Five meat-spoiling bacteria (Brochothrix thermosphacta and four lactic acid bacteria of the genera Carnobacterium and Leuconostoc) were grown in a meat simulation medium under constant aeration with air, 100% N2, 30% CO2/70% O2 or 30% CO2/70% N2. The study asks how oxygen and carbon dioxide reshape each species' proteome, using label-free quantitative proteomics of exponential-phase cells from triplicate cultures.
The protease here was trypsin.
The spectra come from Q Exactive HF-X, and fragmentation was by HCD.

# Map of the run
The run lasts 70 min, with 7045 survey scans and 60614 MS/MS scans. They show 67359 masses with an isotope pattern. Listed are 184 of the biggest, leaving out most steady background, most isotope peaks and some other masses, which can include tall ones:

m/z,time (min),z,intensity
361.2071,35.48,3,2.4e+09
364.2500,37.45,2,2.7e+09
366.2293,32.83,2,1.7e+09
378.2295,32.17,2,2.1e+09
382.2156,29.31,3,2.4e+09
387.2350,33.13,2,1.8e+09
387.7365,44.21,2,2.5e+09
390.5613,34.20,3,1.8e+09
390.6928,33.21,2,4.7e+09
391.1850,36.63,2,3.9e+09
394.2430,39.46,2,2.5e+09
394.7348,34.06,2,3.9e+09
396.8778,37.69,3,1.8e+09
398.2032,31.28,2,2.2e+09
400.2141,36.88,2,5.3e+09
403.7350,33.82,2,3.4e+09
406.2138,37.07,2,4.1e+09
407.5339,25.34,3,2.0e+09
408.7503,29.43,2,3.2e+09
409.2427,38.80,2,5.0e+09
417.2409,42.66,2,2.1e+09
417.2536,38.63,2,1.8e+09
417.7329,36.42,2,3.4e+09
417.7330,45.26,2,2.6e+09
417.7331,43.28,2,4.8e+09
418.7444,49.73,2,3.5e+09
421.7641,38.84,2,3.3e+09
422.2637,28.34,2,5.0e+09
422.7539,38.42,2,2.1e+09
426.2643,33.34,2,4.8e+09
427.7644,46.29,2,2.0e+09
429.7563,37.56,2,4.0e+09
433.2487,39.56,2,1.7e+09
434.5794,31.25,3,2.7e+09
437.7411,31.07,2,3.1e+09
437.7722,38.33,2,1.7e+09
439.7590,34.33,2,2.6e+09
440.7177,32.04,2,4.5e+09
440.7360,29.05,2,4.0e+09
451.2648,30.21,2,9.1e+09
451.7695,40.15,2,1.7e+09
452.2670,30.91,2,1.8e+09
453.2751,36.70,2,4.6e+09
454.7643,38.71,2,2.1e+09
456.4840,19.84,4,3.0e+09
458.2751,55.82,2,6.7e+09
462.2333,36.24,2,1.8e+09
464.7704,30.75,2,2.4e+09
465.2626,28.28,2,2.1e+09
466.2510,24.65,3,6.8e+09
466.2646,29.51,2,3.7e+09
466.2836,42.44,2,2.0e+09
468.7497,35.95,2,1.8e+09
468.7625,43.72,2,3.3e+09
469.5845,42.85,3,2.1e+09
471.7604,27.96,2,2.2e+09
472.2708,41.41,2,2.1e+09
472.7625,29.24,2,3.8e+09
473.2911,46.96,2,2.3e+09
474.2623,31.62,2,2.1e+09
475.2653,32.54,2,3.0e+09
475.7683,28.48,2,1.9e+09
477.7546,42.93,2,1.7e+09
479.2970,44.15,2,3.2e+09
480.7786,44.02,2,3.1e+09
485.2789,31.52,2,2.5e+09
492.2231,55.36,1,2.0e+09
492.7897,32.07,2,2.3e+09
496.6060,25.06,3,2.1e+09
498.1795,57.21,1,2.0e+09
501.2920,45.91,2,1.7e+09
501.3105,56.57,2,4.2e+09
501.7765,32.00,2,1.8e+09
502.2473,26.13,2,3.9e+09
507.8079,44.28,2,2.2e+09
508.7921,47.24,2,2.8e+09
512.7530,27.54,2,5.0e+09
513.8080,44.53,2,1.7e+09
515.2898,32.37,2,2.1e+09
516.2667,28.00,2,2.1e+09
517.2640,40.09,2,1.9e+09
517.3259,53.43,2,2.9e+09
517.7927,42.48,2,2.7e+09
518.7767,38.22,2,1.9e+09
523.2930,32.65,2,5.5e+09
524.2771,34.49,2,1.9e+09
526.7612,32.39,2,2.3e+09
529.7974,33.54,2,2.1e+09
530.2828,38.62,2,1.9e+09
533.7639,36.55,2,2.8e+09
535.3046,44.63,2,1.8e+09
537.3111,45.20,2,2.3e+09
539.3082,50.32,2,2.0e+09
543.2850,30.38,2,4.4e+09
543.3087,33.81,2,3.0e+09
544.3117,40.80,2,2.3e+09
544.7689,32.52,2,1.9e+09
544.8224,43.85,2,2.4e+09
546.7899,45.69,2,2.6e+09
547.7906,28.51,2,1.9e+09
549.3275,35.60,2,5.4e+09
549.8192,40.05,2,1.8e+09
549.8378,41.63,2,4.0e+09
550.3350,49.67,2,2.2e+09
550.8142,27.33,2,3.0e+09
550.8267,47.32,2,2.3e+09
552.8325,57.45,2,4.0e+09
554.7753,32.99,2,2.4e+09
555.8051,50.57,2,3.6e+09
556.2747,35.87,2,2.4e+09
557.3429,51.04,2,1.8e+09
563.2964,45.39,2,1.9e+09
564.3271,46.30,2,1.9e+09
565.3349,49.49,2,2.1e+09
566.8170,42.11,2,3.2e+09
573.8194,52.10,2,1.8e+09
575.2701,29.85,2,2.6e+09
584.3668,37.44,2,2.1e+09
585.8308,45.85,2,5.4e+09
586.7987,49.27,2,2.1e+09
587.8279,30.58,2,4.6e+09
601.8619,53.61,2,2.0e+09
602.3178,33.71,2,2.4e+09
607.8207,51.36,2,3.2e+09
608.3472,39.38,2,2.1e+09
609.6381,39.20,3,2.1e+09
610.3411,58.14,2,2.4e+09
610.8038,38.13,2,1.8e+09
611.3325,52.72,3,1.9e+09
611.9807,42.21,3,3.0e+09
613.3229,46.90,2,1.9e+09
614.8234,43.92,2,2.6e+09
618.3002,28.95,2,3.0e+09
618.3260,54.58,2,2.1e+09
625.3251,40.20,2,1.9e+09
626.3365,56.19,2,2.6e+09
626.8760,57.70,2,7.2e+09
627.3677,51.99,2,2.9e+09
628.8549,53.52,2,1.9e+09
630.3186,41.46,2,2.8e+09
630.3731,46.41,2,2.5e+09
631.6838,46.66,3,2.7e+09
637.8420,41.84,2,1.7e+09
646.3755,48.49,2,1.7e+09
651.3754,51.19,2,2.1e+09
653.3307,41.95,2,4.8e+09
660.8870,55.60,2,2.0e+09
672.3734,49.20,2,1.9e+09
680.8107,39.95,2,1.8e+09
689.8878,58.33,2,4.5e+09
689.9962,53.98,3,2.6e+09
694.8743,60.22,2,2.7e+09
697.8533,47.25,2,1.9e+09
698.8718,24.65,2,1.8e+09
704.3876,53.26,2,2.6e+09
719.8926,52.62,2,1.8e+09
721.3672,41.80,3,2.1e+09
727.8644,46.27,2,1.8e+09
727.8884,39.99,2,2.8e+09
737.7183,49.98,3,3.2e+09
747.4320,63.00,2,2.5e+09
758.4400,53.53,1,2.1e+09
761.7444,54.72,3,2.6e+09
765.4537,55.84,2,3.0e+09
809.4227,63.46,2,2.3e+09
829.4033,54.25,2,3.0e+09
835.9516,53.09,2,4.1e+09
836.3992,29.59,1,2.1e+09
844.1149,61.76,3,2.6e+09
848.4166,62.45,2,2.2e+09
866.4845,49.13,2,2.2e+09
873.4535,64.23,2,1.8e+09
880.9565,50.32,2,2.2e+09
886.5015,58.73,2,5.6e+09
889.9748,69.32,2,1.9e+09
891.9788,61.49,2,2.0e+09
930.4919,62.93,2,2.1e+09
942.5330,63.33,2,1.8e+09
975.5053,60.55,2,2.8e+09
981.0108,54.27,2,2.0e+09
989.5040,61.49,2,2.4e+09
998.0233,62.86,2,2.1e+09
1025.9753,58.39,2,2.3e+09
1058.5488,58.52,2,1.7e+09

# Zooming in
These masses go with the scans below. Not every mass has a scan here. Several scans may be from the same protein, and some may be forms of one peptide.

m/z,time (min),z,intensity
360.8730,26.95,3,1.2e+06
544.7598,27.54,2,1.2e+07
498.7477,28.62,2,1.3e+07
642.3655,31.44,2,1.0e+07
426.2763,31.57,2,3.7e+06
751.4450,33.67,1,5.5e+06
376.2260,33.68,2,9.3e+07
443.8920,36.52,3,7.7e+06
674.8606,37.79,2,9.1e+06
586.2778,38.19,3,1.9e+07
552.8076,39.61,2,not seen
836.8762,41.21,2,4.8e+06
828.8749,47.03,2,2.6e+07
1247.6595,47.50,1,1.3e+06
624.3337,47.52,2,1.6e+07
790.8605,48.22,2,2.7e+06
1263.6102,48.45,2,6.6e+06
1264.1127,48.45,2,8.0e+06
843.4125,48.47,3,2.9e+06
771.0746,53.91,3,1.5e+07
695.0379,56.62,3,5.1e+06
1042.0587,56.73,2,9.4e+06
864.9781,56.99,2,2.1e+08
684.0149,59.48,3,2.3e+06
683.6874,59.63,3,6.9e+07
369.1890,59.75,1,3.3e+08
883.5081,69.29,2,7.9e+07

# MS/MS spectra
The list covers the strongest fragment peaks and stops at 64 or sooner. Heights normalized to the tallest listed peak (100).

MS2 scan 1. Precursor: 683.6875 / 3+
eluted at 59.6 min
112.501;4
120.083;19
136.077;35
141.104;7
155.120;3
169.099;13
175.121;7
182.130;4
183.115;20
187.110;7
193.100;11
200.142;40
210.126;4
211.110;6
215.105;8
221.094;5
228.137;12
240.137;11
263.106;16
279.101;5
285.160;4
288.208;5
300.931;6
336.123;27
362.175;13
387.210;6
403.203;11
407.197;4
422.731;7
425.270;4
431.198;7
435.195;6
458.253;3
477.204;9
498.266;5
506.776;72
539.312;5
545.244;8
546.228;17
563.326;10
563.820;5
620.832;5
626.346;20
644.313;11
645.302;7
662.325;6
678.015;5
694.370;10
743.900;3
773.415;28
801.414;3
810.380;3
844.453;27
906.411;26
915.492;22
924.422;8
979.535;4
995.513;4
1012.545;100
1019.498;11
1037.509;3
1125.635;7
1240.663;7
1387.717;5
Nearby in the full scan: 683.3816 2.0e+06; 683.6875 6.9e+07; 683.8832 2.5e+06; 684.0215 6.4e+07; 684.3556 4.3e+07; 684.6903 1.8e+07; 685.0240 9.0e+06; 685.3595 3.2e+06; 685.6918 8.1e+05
Call: QVGYDVFDLPAAFSNHIR (99%)
Ions assigned: [(175.121, "y1"), (288.208, "y2"), (425.270, "y3"), (539.312, "y4"), (626.346, "y5"), (773.415, "y6"), (387.210, "y6++"), (844.453, "y7"), (422.731, "y7++"), (915.492, "y8"), (458.253, "y8++"), (1012.545, "y9"), (506.776, "y9++"), (1125.635, "y10"), (1240.663, "y11"), (620.832, "y11++"), (694.370, "y12++"), (743.900, "y13++"), (801.414, "y14++"), (228.137, "b2"), (285.160, "b3"), (662.325, "b6"), (924.422, "b8"), (1037.509, "b9"), (995.513, "y9-NH3"), (498.266, "y9-NH3++"), (210.126, "b2-H2O"), (211.110, "b2-NH3"), (431.198, "b4-NH3"), (545.244, "b5-H2O"), (546.228, "b5-NH3"), (644.313, "b6-H2O"), (645.302, "b6-NH3"), (906.411, "b8-H2O"), (1019.498, "b9-H2O"), (200.142, "a2"), (678.015, "precursor-NH3+++"), (141.104, "int. PA-CO"), (169.099, "int. PA"), (187.110, "int. DV-CO"), (193.100, "int. GY-CO"), (215.105, "int. DV"), (221.094, "int. GY"), (240.137, "int. PAA"), (263.106, "int. FD"), (279.101, "int. YD"), (336.123, "int. GYD"), (362.175, "int. DVF"), (435.195, "int. VGYD"), (477.204, "int. DVFD"), (120.083, "F immonium"), (136.077, "Y immonium")]

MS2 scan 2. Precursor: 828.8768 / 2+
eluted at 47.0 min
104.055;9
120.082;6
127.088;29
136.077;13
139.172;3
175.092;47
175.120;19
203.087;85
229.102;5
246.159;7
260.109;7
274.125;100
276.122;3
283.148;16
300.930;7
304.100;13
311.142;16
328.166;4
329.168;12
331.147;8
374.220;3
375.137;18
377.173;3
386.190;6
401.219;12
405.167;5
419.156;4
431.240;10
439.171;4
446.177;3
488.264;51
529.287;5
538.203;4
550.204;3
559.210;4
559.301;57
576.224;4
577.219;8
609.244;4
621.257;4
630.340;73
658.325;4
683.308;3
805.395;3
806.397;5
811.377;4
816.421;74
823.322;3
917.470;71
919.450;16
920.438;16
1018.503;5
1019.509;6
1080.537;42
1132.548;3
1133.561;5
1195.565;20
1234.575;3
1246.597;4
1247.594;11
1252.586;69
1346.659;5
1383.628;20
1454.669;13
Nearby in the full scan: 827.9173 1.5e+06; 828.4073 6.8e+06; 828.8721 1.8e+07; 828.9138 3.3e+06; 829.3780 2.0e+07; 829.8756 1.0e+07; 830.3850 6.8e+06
Call: AMAMGDYTWAAGGQAR (99%)
Ions assigned: [(175.120, "y1"), (246.159, "y2"), (374.220, "y3"), (431.240, "y4"), (488.264, "y5"), (559.301, "y6"), (630.340, "y7"), (816.421, "y8"), (917.470, "y9"), (1080.537, "y10"), (1195.565, "y11"), (1252.586, "y12"), (1383.628, "y13"), (1454.669, "y14"), (203.087, "b2"), (274.125, "b3"), (405.167, "b4"), (577.219, "b6"), (1234.575, "y12-H2O"), (683.308, "y13-H2O++"), (559.210, "b6-H2O"), (823.322, "b8-H2O"), (175.092, "a2"), (377.173, "a4"), (260.109, "int. AMG"), (304.100, "int. MGD"), (375.137, "int. AMGD"), (386.190, "int. WAAG"), (104.055, "M immonium"), (136.077, "Y immonium")]

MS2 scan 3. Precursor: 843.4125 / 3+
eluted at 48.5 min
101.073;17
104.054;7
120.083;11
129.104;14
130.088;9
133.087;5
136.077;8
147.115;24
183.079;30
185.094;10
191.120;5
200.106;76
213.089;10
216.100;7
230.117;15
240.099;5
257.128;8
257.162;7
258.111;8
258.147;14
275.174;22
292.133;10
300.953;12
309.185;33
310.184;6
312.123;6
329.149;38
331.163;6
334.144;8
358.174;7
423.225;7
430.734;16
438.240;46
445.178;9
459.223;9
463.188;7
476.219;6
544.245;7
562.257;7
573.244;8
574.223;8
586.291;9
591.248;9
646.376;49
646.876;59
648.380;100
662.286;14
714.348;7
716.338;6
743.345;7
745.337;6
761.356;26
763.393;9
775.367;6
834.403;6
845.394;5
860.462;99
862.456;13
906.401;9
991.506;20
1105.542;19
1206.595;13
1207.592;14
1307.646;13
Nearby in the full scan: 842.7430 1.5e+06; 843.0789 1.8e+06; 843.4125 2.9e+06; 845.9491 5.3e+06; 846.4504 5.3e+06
Call: AQEFDAVTTQQTTNMPDPIYQK as its M+2 isotope (98%)
Ions assigned: [(147.115, "y1"), (275.174, "y2"), (438.240, "y3"), (648.380, "y5"), (860.462, "y7"), (430.734, "y7++"), (991.506, "y8"), (1105.542, "y9"), (1206.595, "y10"), (1307.646, "y11"), (200.106, "b2"), (329.149, "b3"), (476.219, "b4"), (591.248, "b5"), (662.286, "b6"), (761.356, "b7"), (129.104, "y1-H2O"), (130.088, "y1-NH3"), (257.162, "y2-H2O"), (258.147, "y2-NH3"), (183.079, "b2-NH3"), (312.123, "b3-NH3"), (574.223, "b5-NH3"), (743.345, "b7-H2O"), (185.094, "int. PD-CO"), (213.089, "int. PD"), (216.100, "int. TN"), (230.117, "int. TQ"), (240.099, "int. QE-H2O"), (257.128, "int. QQ"), (258.111, "int. QE"), (292.133, "int. YQ"), (331.163, "int. TTQ"), (334.144, "int. FDA"), (358.174, "int. TQQ"), (423.225, "int. PDPI"), (459.223, "int. TTQQ"), (463.188, "int. EFDA"), (586.291, "int. PDPIY"), (101.073, "Q immonium"), (104.054, "M immonium"), (120.083, "F immonium"), (136.077, "Y immonium"), (1207.592, "y10 isotope")]

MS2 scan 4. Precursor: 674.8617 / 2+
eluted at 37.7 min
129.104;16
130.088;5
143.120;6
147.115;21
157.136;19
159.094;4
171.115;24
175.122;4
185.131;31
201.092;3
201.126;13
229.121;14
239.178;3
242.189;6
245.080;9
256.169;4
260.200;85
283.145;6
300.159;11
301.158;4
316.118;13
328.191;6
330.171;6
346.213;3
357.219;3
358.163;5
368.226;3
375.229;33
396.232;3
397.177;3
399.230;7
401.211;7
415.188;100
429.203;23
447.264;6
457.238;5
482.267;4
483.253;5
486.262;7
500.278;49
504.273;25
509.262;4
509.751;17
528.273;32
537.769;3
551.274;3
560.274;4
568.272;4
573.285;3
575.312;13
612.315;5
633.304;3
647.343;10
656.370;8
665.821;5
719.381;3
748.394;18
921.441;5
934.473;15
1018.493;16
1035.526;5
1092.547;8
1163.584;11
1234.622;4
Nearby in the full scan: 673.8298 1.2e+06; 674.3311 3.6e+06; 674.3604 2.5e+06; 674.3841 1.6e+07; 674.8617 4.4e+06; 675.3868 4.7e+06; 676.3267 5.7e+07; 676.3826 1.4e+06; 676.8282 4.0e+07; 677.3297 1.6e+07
Call: IAAGTWTAETAQK as its M+1 isotope (99%)
Ions assigned: [(147.115, "y1"), (346.213, "y3"), (447.264, "y4"), (647.343, "y6"), (748.394, "y7"), (934.473, "y8"), (1035.526, "y9"), (1092.547, "y10"), (1163.584, "y11"), (1234.622, "y12"), (185.131, "b2"), (256.169, "b3"), (129.104, "y1-H2O"), (130.088, "y1-NH3"), (1018.493, "y9-NH3"), (509.262, "y9-H2O++"), (509.751, "y9-NH3++"), (537.769, "y10-H2O++"), (573.285, "y11-H2O++"), (396.232, "b5-H2O"), (157.136, "a2"), (159.094, "W immonium")]

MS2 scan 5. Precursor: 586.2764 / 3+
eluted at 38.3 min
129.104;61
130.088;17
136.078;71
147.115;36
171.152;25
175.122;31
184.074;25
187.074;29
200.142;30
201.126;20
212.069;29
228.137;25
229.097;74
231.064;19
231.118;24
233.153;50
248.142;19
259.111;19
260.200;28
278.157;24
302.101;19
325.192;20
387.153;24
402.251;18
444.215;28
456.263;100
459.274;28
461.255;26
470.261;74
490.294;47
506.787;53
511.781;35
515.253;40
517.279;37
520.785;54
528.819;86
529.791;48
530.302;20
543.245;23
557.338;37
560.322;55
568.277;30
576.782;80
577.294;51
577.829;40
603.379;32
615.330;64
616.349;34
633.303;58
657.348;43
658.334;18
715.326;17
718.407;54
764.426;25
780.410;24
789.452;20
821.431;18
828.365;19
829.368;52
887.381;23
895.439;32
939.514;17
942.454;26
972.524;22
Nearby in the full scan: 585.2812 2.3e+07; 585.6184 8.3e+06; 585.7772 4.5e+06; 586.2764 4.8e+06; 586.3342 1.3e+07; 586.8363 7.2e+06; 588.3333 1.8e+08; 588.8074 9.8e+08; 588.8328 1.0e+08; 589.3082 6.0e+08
Call: none found

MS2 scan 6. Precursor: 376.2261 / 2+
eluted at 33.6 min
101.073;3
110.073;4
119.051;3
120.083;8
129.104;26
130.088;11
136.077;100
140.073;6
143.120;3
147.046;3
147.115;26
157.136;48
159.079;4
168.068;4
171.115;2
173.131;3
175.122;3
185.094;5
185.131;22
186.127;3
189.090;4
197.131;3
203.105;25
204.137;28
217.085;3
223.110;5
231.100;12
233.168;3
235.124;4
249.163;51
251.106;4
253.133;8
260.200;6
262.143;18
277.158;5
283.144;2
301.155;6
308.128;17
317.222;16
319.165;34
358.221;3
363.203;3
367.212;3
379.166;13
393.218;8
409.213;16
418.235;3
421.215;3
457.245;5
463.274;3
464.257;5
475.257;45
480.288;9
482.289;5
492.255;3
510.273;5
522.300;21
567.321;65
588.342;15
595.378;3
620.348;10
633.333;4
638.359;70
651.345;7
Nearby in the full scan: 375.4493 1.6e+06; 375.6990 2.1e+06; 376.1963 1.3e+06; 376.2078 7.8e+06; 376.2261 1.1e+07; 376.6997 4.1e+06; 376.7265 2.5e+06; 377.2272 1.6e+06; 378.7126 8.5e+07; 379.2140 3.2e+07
Call: LASYGIK (99%)
Ions assigned: [(147.115, "y1"), (260.200, "y2"), (317.222, "y3"), (480.288, "y4"), (567.321, "y5"), (638.359, "y6"), (185.131, "b2"), (492.255, "b5"), (129.104, "y1-H2O"), (130.088, "y1-NH3"), (620.348, "y6-H2O"), (157.136, "a2"), (464.257, "a5"), (143.120, "int. GI-CO"), (159.079, "int. AS"), (171.115, "int. GI"), (223.110, "int. SY-CO"), (251.106, "int. SY"), (308.128, "int. SYG"), (379.166, "int. ASYG"), (421.215, "int. SYGI"), (136.077, "Y immonium")]

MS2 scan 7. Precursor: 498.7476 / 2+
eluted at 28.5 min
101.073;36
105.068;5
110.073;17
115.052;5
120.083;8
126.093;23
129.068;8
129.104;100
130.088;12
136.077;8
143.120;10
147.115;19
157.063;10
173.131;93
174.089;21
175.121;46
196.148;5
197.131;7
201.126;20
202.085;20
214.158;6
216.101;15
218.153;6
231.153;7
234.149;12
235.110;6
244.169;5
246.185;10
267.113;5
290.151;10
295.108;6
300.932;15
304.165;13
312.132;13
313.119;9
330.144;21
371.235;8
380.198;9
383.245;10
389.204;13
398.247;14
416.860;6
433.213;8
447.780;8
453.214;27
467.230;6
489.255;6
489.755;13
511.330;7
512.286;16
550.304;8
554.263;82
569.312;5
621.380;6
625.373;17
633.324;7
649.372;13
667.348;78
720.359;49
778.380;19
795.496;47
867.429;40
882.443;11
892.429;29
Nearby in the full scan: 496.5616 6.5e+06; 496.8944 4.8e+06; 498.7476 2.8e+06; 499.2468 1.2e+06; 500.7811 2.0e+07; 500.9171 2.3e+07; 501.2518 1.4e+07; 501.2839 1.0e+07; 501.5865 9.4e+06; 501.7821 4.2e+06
Call: NSQLTYDR (99%)
Ions assigned: [(175.121, "y1"), (290.151, "y2"), (453.214, "y3"), (554.263, "y4"), (667.348, "y5"), (882.443, "y7"), (202.085, "b2"), (330.144, "b3"), (778.380, "y6-NH3"), (389.204, "y6-H2O++"), (433.213, "y7-NH3++"), (312.132, "b3-H2O"), (313.119, "b3-NH3"), (174.089, "a2"), (101.073, "Q immonium"), (136.077, "Y immonium")]

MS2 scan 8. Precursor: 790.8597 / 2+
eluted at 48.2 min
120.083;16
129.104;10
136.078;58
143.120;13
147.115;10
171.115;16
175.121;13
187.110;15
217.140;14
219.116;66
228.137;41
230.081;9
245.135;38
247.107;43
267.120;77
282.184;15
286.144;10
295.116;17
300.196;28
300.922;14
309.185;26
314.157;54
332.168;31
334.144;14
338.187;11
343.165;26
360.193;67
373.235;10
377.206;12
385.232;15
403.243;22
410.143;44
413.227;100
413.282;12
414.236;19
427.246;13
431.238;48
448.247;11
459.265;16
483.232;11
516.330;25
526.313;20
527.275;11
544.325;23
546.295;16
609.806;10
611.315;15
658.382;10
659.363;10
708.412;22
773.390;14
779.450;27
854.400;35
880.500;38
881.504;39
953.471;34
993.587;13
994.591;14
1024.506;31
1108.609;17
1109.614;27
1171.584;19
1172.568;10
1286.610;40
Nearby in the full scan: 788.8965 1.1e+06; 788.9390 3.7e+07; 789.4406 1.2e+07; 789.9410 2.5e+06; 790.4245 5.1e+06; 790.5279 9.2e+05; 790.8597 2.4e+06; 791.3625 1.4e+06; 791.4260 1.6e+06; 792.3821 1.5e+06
Call: YMDFAVNEYATEK (99%)
Ions assigned: [(147.115, "y1"), (377.206, "y3"), (448.247, "y4"), (611.315, "y5"), (854.400, "y7"), (953.471, "y8"), (1024.506, "y9"), (1171.584, "y10"), (1286.610, "y11"), (295.116, "b2"), (410.143, "b3"), (129.104, "y1-H2O"), (267.120, "a2"), (334.144, "int. DFA"), (120.083, "F immonium"), (136.078, "Y immonium")]
Likely also present: VADGQDLTAGSIIYR, charge 2, m/z 789.92; its peaks: b2 171.115, y1 175.121, b3 286.144, y2 338.187, b4 343.165, y6 708.412, y7 779.450, y8 880.500, y9 993.587, y10 1108.609

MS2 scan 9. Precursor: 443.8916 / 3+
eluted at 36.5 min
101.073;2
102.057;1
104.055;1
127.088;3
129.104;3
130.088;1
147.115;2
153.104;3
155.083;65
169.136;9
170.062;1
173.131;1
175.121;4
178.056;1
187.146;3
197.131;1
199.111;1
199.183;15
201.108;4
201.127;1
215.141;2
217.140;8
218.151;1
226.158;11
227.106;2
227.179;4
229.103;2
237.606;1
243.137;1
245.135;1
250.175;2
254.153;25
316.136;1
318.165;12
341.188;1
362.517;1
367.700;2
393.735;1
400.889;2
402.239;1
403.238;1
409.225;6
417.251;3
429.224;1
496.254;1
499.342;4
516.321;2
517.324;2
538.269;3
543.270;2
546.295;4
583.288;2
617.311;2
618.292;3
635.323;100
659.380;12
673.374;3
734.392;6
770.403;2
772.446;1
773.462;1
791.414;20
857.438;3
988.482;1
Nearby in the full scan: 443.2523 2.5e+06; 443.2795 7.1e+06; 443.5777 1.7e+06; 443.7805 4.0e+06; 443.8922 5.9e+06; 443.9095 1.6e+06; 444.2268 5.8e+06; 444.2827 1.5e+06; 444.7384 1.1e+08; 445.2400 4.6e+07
Call: IMPMSPNHFQK (90%)
Ions assigned: [(147.115, "y1"), (770.403, "y6"), (857.438, "y7"), (429.224, "y7++"), (988.482, "y8"), (543.270, "y9++"), (362.517, "y9+++"), (245.135, "b2"), (129.104, "y1-H2O"), (130.088, "y1-NH3"), (217.140, "a2"), (101.073, "Q immonium"), (104.055, "M immonium")]

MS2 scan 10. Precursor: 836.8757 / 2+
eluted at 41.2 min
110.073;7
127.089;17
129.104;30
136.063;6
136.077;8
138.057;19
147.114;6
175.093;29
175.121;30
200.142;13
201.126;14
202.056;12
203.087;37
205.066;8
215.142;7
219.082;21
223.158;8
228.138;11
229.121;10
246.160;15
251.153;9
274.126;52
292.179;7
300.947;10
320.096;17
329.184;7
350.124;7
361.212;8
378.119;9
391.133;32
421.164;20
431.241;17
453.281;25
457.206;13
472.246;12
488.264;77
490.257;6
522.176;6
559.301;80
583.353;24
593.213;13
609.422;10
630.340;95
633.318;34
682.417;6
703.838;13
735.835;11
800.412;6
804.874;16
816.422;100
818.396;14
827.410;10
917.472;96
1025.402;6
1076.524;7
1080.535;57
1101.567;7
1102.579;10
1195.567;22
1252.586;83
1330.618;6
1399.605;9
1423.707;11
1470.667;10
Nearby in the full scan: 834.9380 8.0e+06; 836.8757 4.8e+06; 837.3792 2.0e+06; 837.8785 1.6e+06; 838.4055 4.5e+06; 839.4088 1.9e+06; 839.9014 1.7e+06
Compared with scan 2, this peptide measures about 16.00 Da heavier. Recurring here: scan 2's y5, y6, y7, y8, y9, y10, y11 and y12. Shifted by that mass: that scan's b4 to 421.164, b6 to 593.213, y14 to 1470.667.
Call: AMAM(ox)GDYTWAAGGQAR (99%)
Ions assigned: [(175.121, "y1"), (246.160, "y2"), (431.241, "y4"), (488.264, "y5"), (559.301, "y6"), (630.340, "y7"), (816.422, "y8"), (917.472, "y9"), (1080.535, "y10"), (1195.567, "y11"), (1252.586, "y12"), (1470.667, "y14"), (735.835, "y14++"), (203.087, "b2"), (274.126, "b3"), (421.164, "b4"), (593.213, "b6"), (703.838, "y14-CH4SO++"), (1025.402, "b9-H2O"), (175.093, "a2"), (804.874, "precursor-CH4SO++"), (205.066, "int. M(ox)G"), (219.082, "int. AM(ox)"), (320.096, "int. M(ox)GD"), (350.124, "int. MAM(ox)"), (391.133, "int. AM(ox)GD"), (136.077, "Y immonium")]

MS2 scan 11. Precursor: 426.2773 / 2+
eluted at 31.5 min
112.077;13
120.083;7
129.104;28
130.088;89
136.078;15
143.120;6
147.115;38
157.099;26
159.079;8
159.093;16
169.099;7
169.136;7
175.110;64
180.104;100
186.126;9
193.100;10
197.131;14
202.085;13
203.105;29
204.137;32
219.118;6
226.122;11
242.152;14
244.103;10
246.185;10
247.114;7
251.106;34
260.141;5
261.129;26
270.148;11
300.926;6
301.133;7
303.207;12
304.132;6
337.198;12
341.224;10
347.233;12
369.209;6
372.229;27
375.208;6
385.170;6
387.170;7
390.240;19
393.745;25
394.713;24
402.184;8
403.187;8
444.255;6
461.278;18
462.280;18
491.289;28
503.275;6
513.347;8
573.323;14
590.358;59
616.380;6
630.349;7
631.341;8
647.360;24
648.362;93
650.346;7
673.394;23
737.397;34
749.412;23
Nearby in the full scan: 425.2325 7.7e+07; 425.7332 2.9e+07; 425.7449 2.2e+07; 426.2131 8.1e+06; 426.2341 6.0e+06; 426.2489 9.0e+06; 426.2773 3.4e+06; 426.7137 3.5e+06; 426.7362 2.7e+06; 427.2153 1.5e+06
Call: no peptide assigned

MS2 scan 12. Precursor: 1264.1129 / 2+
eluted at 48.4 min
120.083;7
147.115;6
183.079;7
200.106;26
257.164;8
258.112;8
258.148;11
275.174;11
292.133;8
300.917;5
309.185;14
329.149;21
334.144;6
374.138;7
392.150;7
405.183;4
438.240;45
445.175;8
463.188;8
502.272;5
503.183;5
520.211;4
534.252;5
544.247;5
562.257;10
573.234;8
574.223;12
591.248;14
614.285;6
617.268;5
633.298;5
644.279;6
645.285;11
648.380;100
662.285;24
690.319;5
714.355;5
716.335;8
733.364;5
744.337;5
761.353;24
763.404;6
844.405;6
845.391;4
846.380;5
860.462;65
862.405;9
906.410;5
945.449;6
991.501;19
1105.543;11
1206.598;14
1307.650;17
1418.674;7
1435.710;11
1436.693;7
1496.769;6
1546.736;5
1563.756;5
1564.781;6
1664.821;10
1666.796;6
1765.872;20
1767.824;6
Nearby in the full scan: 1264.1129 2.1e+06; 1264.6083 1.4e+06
Call: AQEFDAVTTQQTTNMPDPIYQK as its M+1 isotope (90%)
Ions assigned: [(147.115, "y1"), (275.174, "y2"), (438.240, "y3"), (648.380, "y5"), (763.404, "y6"), (860.462, "y7"), (991.501, "y8"), (1105.543, "y9"), (1206.598, "y10"), (1307.650, "y11"), (1435.710, "y12"), (1563.756, "y13"), (1664.821, "y14"), (1765.872, "y15"), (200.106, "b2"), (329.149, "b3"), (591.248, "b5"), (662.285, "b6"), (761.353, "b7"), (862.405, "b8"), (257.164, "y2-H2O"), (258.148, "y2-NH3"), (1418.674, "y12-NH3"), (1546.736, "y13-NH3"), (183.079, "b2-NH3"), (573.234, "b5-H2O"), (574.223, "b5-NH3"), (644.279, "b6-H2O"), (744.337, "b7-NH3"), (945.449, "b9-H2O"), (733.364, "a7"), (258.112, "int. QE"), (292.133, "int. YQ"), (334.144, "int. FDA"), (374.138, "int. EFD-H2O"), (392.150, "int. EFD"), (405.183, "int. QEF"), (463.188, "int. EFDA"), (502.272, "int. PIYQ"), (520.211, "int. QEFD"), (714.355, "int. PDPIYQ"), (120.083, "F immonium"), (645.285, "b6-H2O isotope")]

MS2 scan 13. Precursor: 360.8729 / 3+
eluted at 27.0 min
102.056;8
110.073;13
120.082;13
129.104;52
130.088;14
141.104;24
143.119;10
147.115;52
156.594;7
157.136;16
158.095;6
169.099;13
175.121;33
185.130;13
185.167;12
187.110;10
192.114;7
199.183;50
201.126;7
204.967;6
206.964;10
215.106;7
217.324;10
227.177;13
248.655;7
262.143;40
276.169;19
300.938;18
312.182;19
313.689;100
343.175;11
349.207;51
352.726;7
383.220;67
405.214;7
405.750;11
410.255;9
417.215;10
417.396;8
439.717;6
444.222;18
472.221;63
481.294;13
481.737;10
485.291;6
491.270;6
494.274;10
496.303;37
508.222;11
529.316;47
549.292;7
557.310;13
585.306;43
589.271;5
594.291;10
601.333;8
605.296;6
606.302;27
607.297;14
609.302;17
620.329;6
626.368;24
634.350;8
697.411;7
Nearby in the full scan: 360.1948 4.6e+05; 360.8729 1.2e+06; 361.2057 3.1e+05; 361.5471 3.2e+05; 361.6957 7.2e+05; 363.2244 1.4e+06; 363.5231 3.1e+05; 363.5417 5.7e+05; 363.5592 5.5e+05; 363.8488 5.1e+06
Call: RGEELLAHR (99%)
Ions assigned: [(175.121, "y1"), (312.182, "y2"), (156.594, "y2++"), (383.220, "y3"), (192.114, "y3++"), (496.303, "y4"), (248.655, "y4++"), (343.175, "b3"), (472.221, "b4"), (585.306, "b5"), (158.095, "y1-NH3"), (444.222, "a4"), (557.310, "a5"), (102.056, "E immonium"), (110.073, "H immonium")]
Likely also present: RGPVAPVTER, charge 3, m/z 361.21; its peaks: y3 405.214, b4 410.255, b5 481.294, y5 601.333

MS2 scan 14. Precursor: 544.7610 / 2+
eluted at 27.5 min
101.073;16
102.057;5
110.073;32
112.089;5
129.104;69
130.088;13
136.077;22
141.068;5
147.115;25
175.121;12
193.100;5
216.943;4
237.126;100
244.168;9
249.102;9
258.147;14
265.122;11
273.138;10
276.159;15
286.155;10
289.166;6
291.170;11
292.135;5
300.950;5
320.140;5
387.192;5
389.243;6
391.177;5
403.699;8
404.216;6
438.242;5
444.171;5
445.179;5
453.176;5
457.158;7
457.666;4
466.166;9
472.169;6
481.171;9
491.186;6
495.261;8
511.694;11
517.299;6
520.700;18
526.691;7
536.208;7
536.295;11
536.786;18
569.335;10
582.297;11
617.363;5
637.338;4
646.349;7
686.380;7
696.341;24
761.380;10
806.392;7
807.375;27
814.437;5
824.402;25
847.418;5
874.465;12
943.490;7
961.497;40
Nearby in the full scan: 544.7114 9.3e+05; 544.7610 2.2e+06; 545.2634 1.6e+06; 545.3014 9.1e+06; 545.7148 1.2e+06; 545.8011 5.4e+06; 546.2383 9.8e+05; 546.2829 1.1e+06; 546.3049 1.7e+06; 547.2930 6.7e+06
Call: TYQNSGFGSK (99%)
Ions assigned: [(147.115, "y1"), (291.170, "y3"), (438.242, "y4"), (495.261, "y5"), (582.297, "y6"), (696.341, "y7"), (824.402, "y8"), (265.122, "b2"), (129.104, "y1-H2O"), (130.088, "y1-NH3"), (806.392, "y8-H2O"), (807.375, "y8-NH3"), (403.699, "y8-H2O++"), (237.126, "a2"), (292.135, "int. SGF"), (101.073, "Q immonium"), (136.077, "Y immonium")]
Likely also present: KSLDEIQEK, charge 2, m/z 545.30; its peaks: y2 276.159, y5 646.349, b6 686.380, y6 761.380, b7 814.437, y7 874.465, b8 943.490, y8 961.497

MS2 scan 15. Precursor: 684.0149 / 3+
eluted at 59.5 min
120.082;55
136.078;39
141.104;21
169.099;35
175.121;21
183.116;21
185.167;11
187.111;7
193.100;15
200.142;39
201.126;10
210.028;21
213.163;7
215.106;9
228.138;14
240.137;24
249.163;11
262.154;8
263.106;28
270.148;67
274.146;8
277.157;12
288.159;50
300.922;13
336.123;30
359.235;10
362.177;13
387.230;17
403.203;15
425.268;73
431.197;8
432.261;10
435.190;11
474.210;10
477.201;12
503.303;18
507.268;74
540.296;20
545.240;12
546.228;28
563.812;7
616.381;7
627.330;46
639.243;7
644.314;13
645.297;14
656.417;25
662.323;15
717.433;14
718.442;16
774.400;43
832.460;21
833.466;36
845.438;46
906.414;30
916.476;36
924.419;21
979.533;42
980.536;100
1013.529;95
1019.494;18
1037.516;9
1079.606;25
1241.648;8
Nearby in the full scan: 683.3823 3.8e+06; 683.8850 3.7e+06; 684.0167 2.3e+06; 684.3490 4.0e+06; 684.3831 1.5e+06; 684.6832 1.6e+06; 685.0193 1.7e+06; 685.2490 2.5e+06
Against scan 1, this peptide measures about 0.98 Da heavier. The peaks in common include that scan's b2, b6, b8, b9, y1 and y3. Shifted by that mass: that scan's y4 to 540.296, y5 to 627.330, y6 to 774.400, y7 to 845.438, y8 to 916.476.
Call: QVGYDVFDLPAAFSN(deam)HIR (99%)
Ions assigned: [(175.121, "y1"), (425.268, "y3"), (540.296, "y4"), (627.330, "y5"), (774.400, "y6"), (845.438, "y7"), (916.476, "y8"), (1013.529, "y9"), (507.268, "y9++"), (563.812, "y10++"), (1241.648, "y11"), (228.138, "b2"), (662.323, "b6"), (924.419, "b8"), (1037.516, "b9"), (431.197, "b4-NH3"), (545.240, "b5-H2O"), (546.228, "b5-NH3"), (644.314, "b6-H2O"), (645.297, "b6-NH3"), (906.414, "b8-H2O"), (1019.494, "b9-H2O"), (200.142, "a2"), (141.104, "int. PA-CO"), (169.099, "int. PA"), (187.111, "int. DV-CO"), (215.106, "int. DV"), (240.137, "int. PAA"), (263.106, "int. FD"), (336.123, "int. GYD"), (362.177, "int. DVF"), (435.190, "int. VGYD"), (477.201, "int. DVFD"), (120.082, "F immonium"), (136.078, "Y immonium")]

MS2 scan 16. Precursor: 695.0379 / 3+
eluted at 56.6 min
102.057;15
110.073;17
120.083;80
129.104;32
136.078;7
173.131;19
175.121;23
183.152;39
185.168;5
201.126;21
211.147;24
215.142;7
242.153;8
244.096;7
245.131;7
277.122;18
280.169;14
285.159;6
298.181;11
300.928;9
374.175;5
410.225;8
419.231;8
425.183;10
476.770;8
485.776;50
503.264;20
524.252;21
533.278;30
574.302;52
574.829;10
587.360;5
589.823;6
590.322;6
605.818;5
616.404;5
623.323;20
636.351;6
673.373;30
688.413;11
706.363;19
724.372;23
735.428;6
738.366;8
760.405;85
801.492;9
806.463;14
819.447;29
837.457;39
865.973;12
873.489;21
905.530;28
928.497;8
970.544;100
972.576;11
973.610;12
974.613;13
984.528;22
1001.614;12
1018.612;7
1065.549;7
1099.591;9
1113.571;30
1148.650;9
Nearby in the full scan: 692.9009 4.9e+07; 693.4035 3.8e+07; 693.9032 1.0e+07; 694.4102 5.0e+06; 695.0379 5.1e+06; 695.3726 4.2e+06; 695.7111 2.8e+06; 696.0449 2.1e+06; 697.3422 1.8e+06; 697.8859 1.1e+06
Call: TGHEVVTLFEPLSVANVDR (90%)
Ions assigned: [(175.121, "y1"), (503.264, "y4"), (574.302, "y5"), (673.373, "y6"), (760.405, "y7"), (873.489, "y8"), (970.544, "y9"), (485.776, "y9++"), (1099.591, "y10"), (425.183, "b4"), (524.252, "b5"), (623.323, "b6"), (724.372, "b7"), (837.457, "b8"), (419.231, "b8++"), (984.528, "b9"), (1113.571, "b10"), (605.818, "b11++"), (476.770, "y9-H2O++"), (706.363, "b7-H2O"), (819.447, "b8-H2O"), (410.225, "b8-H2O++"), (173.131, "int. VT-CO"), (183.152, "int. PL-CO"), (201.126, "int. VT"), (211.147, "int. PL"), (215.142, "int. TL"), (277.122, "int. FE"), (280.169, "int. PLS-H2O"), (285.159, "int. VAN"), (298.181, "int. PLS"), (374.175, "int. FEP"), (102.057, "E immonium"), (110.073, "H immonium"), (120.083, "F immonium")]

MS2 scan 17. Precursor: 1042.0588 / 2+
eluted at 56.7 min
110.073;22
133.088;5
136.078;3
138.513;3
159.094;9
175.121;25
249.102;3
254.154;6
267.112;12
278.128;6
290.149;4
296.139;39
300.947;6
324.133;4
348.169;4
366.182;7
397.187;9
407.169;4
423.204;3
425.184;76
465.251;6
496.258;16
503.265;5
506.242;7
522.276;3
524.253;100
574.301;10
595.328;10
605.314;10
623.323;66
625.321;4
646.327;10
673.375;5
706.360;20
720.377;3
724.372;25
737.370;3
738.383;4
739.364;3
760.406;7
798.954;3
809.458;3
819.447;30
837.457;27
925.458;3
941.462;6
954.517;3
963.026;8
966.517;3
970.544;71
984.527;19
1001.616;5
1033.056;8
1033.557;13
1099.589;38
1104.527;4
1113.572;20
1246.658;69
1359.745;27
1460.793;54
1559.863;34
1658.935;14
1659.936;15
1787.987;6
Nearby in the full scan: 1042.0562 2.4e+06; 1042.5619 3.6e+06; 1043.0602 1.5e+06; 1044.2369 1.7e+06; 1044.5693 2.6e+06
Same neutral mass as scan 16, at another charge and at about the same time. The peaks in common include that scan's b10, y1, y4, y5, y6, y7, y9 and y10.
Call: TGHEVVTLFEPLSVANVDR (99%)
Ions assigned: [(175.121, "y1"), (290.149, "y2"), (503.265, "y4"), (574.301, "y5"), (673.375, "y6"), (760.406, "y7"), (970.544, "y9"), (1099.589, "y10"), (1246.658, "y11"), (1359.745, "y12"), (1460.793, "y13"), (1559.863, "y14"), (1658.935, "y15"), (1787.987, "y16"), (963.026, "y17++"), (296.139, "b3"), (425.184, "b4"), (524.253, "b5"), (623.323, "b6"), (724.372, "b7"), (837.457, "b8"), (984.527, "b9"), (1113.572, "b10"), (954.517, "y17-NH3++"), (278.128, "b3-H2O"), (407.169, "b4-H2O"), (506.242, "b5-H2O"), (605.314, "b6-H2O"), (706.360, "b7-H2O"), (819.447, "b8-H2O"), (966.517, "b9-H2O"), (397.187, "a4"), (496.258, "a5"), (595.328, "a6"), (809.458, "a8"), (1033.056, "precursor-H2O++"), (249.102, "int. HE-H2O"), (267.112, "int. HE"), (324.133, "int. GHE"), (348.169, "int. HEV-H2O"), (366.182, "int. HEV"), (423.204, "int. GHEV"), (465.251, "int. HEVV"), (110.073, "H immonium"), (1033.557, "precursor-H2O++ isotope"), (1659.936, "y15 isotope")]

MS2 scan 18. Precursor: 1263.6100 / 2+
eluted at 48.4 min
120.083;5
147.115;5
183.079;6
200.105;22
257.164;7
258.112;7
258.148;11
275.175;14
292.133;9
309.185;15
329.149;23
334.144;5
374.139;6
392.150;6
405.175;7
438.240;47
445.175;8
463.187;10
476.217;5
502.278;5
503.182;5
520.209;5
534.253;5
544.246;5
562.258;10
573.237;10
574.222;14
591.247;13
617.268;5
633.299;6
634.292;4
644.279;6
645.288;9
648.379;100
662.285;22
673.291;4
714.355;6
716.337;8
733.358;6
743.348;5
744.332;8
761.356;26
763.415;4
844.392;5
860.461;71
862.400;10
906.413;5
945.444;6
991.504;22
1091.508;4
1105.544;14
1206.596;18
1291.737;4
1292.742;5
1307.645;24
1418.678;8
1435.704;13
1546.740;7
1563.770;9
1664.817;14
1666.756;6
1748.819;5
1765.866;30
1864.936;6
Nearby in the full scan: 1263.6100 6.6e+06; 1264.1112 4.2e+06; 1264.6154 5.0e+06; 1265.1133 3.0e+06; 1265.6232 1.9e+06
Call: AQEFDAVTTQQTTNMPDPIYQK (99%)
Ions assigned: [(147.115, "y1"), (275.175, "y2"), (438.240, "y3"), (648.379, "y5"), (763.415, "y6"), (860.461, "y7"), (991.504, "y8"), (1105.544, "y9"), (1206.596, "y10"), (1307.645, "y11"), (1435.704, "y12"), (1563.770, "y13"), (1664.817, "y14"), (1765.866, "y15"), (1864.936, "y16"), (200.105, "b2"), (329.149, "b3"), (476.217, "b4"), (591.247, "b5"), (662.285, "b6"), (761.356, "b7"), (862.400, "b8"), (1091.508, "b10"), (1666.756, "b15"), (257.164, "y2-H2O"), (258.148, "y2-NH3"), (1418.678, "y12-NH3"), (1546.740, "y13-NH3"), (183.079, "b2-NH3"), (573.237, "b5-H2O"), (574.222, "b5-NH3"), (644.279, "b6-H2O"), (743.348, "b7-H2O"), (744.332, "b7-NH3"), (844.392, "b8-H2O"), (945.444, "b9-H2O"), (634.292, "a6"), (733.358, "a7"), (258.112, "int. QE"), (292.133, "int. YQ"), (334.144, "int. FDA"), (374.139, "int. EFD-H2O"), (392.150, "int. EFD"), (463.187, "int. EFDA"), (520.209, "int. QEFD"), (714.355, "int. PDPIYQ"), (120.083, "F immonium")]

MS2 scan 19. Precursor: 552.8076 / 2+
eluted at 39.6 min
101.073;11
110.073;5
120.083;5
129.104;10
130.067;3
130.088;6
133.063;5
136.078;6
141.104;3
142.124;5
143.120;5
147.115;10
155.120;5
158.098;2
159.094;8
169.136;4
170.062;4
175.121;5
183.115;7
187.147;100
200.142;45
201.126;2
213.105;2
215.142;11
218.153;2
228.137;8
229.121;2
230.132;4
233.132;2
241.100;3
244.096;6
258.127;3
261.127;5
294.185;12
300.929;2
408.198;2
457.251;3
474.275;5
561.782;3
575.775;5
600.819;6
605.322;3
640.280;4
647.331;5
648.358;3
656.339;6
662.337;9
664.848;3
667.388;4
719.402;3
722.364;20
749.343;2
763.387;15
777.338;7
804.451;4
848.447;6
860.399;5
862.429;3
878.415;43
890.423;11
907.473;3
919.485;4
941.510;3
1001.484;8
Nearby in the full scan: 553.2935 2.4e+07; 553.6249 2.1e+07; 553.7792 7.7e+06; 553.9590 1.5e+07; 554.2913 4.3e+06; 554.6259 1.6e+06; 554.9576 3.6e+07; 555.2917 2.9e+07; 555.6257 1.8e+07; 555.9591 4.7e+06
Call: unknown

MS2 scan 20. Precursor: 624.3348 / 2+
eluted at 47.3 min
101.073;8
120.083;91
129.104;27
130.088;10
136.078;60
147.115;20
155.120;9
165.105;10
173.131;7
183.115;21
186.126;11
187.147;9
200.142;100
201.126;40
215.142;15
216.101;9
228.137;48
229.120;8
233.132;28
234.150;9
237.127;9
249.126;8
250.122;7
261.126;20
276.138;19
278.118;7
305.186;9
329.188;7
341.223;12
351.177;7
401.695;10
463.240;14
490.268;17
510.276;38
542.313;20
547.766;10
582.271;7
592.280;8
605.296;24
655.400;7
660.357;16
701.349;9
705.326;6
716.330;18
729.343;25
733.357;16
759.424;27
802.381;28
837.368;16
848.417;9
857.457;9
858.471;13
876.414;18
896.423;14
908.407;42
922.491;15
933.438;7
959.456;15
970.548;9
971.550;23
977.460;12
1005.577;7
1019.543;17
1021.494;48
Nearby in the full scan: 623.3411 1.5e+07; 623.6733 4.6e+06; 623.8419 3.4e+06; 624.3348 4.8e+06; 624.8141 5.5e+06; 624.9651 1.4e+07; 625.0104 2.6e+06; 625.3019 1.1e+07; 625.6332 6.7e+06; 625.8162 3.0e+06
Call: EVPYVNAWAAK (99%)
Ions assigned: [(147.115, "y1"), (660.357, "y6"), (759.424, "y7"), (922.491, "y8"), (1019.543, "y9"), (510.276, "y9++"), (229.120, "b2"), (129.104, "y1-H2O"), (130.088, "y1-NH3"), (200.142, "y2-H2O"), (201.126, "a2"), (136.078, "Y immonium")]
Likely also present: NIIANMEGQMK, charge 2, m/z 624.82; its peaks: b2 228.137, b3 341.223, y4 463.240, y5 592.280, y7 837.368, y8 908.407, y9 1021.494

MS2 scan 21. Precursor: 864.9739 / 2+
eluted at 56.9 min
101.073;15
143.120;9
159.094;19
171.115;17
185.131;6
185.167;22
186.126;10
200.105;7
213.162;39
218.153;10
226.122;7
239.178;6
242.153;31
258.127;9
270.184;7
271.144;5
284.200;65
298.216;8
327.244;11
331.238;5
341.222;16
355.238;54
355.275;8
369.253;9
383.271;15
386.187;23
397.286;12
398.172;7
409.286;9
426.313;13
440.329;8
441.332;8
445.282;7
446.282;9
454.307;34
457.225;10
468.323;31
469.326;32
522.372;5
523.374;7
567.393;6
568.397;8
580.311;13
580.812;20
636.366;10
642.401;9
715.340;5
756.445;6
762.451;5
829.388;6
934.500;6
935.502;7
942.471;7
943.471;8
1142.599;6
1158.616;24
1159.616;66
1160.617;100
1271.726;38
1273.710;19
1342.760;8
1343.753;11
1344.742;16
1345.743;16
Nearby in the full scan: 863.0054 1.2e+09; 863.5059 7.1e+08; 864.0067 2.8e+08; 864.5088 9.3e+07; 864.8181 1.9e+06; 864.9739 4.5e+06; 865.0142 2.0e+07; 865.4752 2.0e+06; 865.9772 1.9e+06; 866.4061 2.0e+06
Call: no confident match

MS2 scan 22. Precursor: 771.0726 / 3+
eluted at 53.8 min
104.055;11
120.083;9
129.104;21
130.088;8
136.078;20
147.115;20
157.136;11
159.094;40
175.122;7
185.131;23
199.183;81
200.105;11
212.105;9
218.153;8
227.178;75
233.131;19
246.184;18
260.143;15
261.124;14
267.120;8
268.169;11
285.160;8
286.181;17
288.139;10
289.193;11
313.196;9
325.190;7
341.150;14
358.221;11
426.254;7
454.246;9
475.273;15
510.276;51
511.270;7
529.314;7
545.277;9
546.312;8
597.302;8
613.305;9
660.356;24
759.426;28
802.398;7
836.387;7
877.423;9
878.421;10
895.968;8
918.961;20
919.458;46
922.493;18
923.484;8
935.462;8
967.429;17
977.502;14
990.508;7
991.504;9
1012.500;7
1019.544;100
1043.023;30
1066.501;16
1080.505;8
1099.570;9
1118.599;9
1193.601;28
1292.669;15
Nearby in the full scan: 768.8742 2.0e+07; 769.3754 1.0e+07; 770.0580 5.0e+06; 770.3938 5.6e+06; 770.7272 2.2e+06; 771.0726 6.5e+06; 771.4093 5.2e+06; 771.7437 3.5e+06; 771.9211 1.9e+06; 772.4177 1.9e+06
Compared with scan 20, this peptide measures about 1063.54 Da heavier. Shared peaks include that scan's y1, y6, y7, y8, y9 and y9++. Shifted by that mass: that scan's b2 to 1292.669 (b11 here).
Call: ILMYNSVDKEVPYVNAWAAK (99%)
Ions assigned: [(147.115, "y1"), (218.153, "y2"), (289.193, "y3"), (475.273, "y4"), (546.312, "y5"), (660.356, "y6"), (759.426, "y7"), (922.493, "y8"), (1019.544, "y9"), (510.276, "y9++"), (895.968, "y16++"), (977.502, "y17++"), (1043.023, "y18++"), (1099.570, "y19++"), (227.178, "b2"), (358.221, "b3"), (1193.601, "b10"), (597.302, "b10++"), (1292.669, "b11"), (129.104, "y1-H2O"), (130.088, "y1-NH3"), (199.183, "a2"), (285.160, "int. VNA"), (545.277, "int. PYVNA"), (104.055, "M immonium"), (136.078, "Y immonium"), (159.094, "W immonium")]

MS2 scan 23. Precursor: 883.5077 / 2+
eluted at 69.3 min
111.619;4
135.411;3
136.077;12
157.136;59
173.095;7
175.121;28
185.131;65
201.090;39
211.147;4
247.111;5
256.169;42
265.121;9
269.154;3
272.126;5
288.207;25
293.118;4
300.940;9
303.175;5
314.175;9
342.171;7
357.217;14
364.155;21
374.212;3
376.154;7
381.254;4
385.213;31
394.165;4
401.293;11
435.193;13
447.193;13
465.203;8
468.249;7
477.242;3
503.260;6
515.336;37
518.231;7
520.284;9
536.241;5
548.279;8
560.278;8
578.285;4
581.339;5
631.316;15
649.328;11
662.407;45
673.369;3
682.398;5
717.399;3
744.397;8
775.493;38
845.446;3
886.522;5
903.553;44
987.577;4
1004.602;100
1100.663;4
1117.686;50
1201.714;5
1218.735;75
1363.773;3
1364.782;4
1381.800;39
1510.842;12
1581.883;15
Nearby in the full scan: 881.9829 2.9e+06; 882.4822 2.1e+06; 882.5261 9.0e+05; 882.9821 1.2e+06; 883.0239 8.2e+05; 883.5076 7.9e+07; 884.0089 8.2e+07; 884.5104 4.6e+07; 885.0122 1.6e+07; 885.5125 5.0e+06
Call: AIAEYTLTQLFNILR (99%)
Ions assigned: [(175.121, "y1"), (288.207, "y2"), (401.293, "y3"), (515.336, "y4"), (662.407, "y5"), (775.493, "y6"), (903.553, "y7"), (1004.602, "y8"), (1117.686, "y9"), (1218.735, "y10"), (1381.800, "y11"), (1510.842, "y12"), (1581.883, "y13"), (185.131, "b2"), (256.169, "b3"), (385.213, "b4"), (548.279, "b5"), (649.328, "b6"), (886.522, "y7-NH3"), (987.577, "y8-NH3"), (1100.663, "y9-NH3"), (1201.714, "y10-NH3"), (1364.782, "y11-NH3"), (682.398, "y11-H2O++"), (631.316, "b6-H2O"), (744.397, "b7-H2O"), (845.446, "b8-H2O"), (157.136, "a2"), (357.217, "a4"), (520.284, "a5"), (173.095, "int. AE-CO"), (201.090, "int. AE"), (247.111, "int. YT-H2O"), (265.121, "int. YT"), (293.118, "int. EY"), (314.175, "int. IAE"), (364.155, "int. AEY"), (376.154, "int. EYT-H2O"), (394.165, "int. EYT"), (465.203, "int. AEYT"), (477.242, "int. IAEY"), (136.077, "Y immonium")]

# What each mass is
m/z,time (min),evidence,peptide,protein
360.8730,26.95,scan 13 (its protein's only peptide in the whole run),RGEELLAHR,IrrE N-terminal-like domain-containing protein (A0ABP2B7H7) (rests on one peptide)
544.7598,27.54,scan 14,TYQNSGFGSK,"Acetyltransferase, GNAT family (A0ABM9UZW0)"
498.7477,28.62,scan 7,NSQLTYDR,"Acetyltransferase, GNAT family (A0ABM9UZW0)"
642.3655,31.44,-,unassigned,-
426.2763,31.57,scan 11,unassigned,-
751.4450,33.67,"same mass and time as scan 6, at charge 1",LASYGIK,D-lactate dehydrogenase (A0ABP2B8N0)
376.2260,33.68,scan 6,LASYGIK,D-lactate dehydrogenase (A0ABP2B8N0)
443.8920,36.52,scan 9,IMPMSPNHFQK,"Acetyltransferase, GNAT family (A0ABM9UZW0)"
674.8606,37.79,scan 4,IAAGTWTAETAQK as its M+1 isotope,"Acetyltransferase, GNAT family (A0ABM9UZW0)"
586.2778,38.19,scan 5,unassigned,-
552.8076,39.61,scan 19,unassigned,-
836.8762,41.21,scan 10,AMAM(ox)GDYTWAAGGQAR,D-lactate dehydrogenase (A0ABP2B8N0)
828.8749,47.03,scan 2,AMAMGDYTWAAGGQAR,D-lactate dehydrogenase (A0ABP2B8N0)
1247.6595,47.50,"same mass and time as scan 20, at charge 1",EVPYVNAWAAK,D-lactate dehydrogenase (A0ABP2B8N0)
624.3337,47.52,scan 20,EVPYVNAWAAK,D-lactate dehydrogenase (A0ABP2B8N0)
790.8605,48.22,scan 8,YMDFAVNEYATEK,"Acetyltransferase, GNAT family (A0ABM9UZW0)"
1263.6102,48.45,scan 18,AQEFDAVTTQQTTNMPDPIYQK,D-lactate dehydrogenase (A0ABP2B8N0)
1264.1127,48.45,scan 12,AQEFDAVTTQQTTNMPDPIYQK as its M+1 isotope,D-lactate dehydrogenase (A0ABP2B8N0)
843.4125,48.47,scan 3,AQEFDAVTTQQTTNMPDPIYQK as its M+2 isotope,D-lactate dehydrogenase (A0ABP2B8N0)
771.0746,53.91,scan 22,ILMYNSVDKEVPYVNAWAAK,D-lactate dehydrogenase (A0ABP2B8N0)
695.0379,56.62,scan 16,TGHEVVTLFEPLSVANVDR,D-lactate dehydrogenase (A0ABP2B8N0)
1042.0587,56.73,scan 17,TGHEVVTLFEPLSVANVDR,D-lactate dehydrogenase (A0ABP2B8N0)
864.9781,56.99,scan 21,unassigned,-
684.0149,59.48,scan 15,QVGYDVFDLPAAFSN(deam)HIR,D-lactate dehydrogenase (A0ABP2B8N0)
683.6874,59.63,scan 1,QVGYDVFDLPAAFSNHIR,D-lactate dehydrogenase (A0ABP2B8N0)
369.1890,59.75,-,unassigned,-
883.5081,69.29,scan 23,AIAEYTLTQLFNILR,D-lactate dehydrogenase (A0ABP2B8N0)

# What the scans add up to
- Scans 1, 2, 3, 6, 10, 12, 15, 16, 17, 18, 20, 22 and 23: 8 peptides of D-lactate dehydrogenase (C122C_0048, A0ABP2B8N0). These scans cover residues 3-70, 76-93, 104-118 and 126-141 of its 329 residues.
- Scans 4, 7, 8, 9 and 14: 5 peptides of Acetyltransferase, GNAT family (C122C_1151, A0ABM9UZW0). These scans cover residues 4-48 and 96-105 of its 153 residues.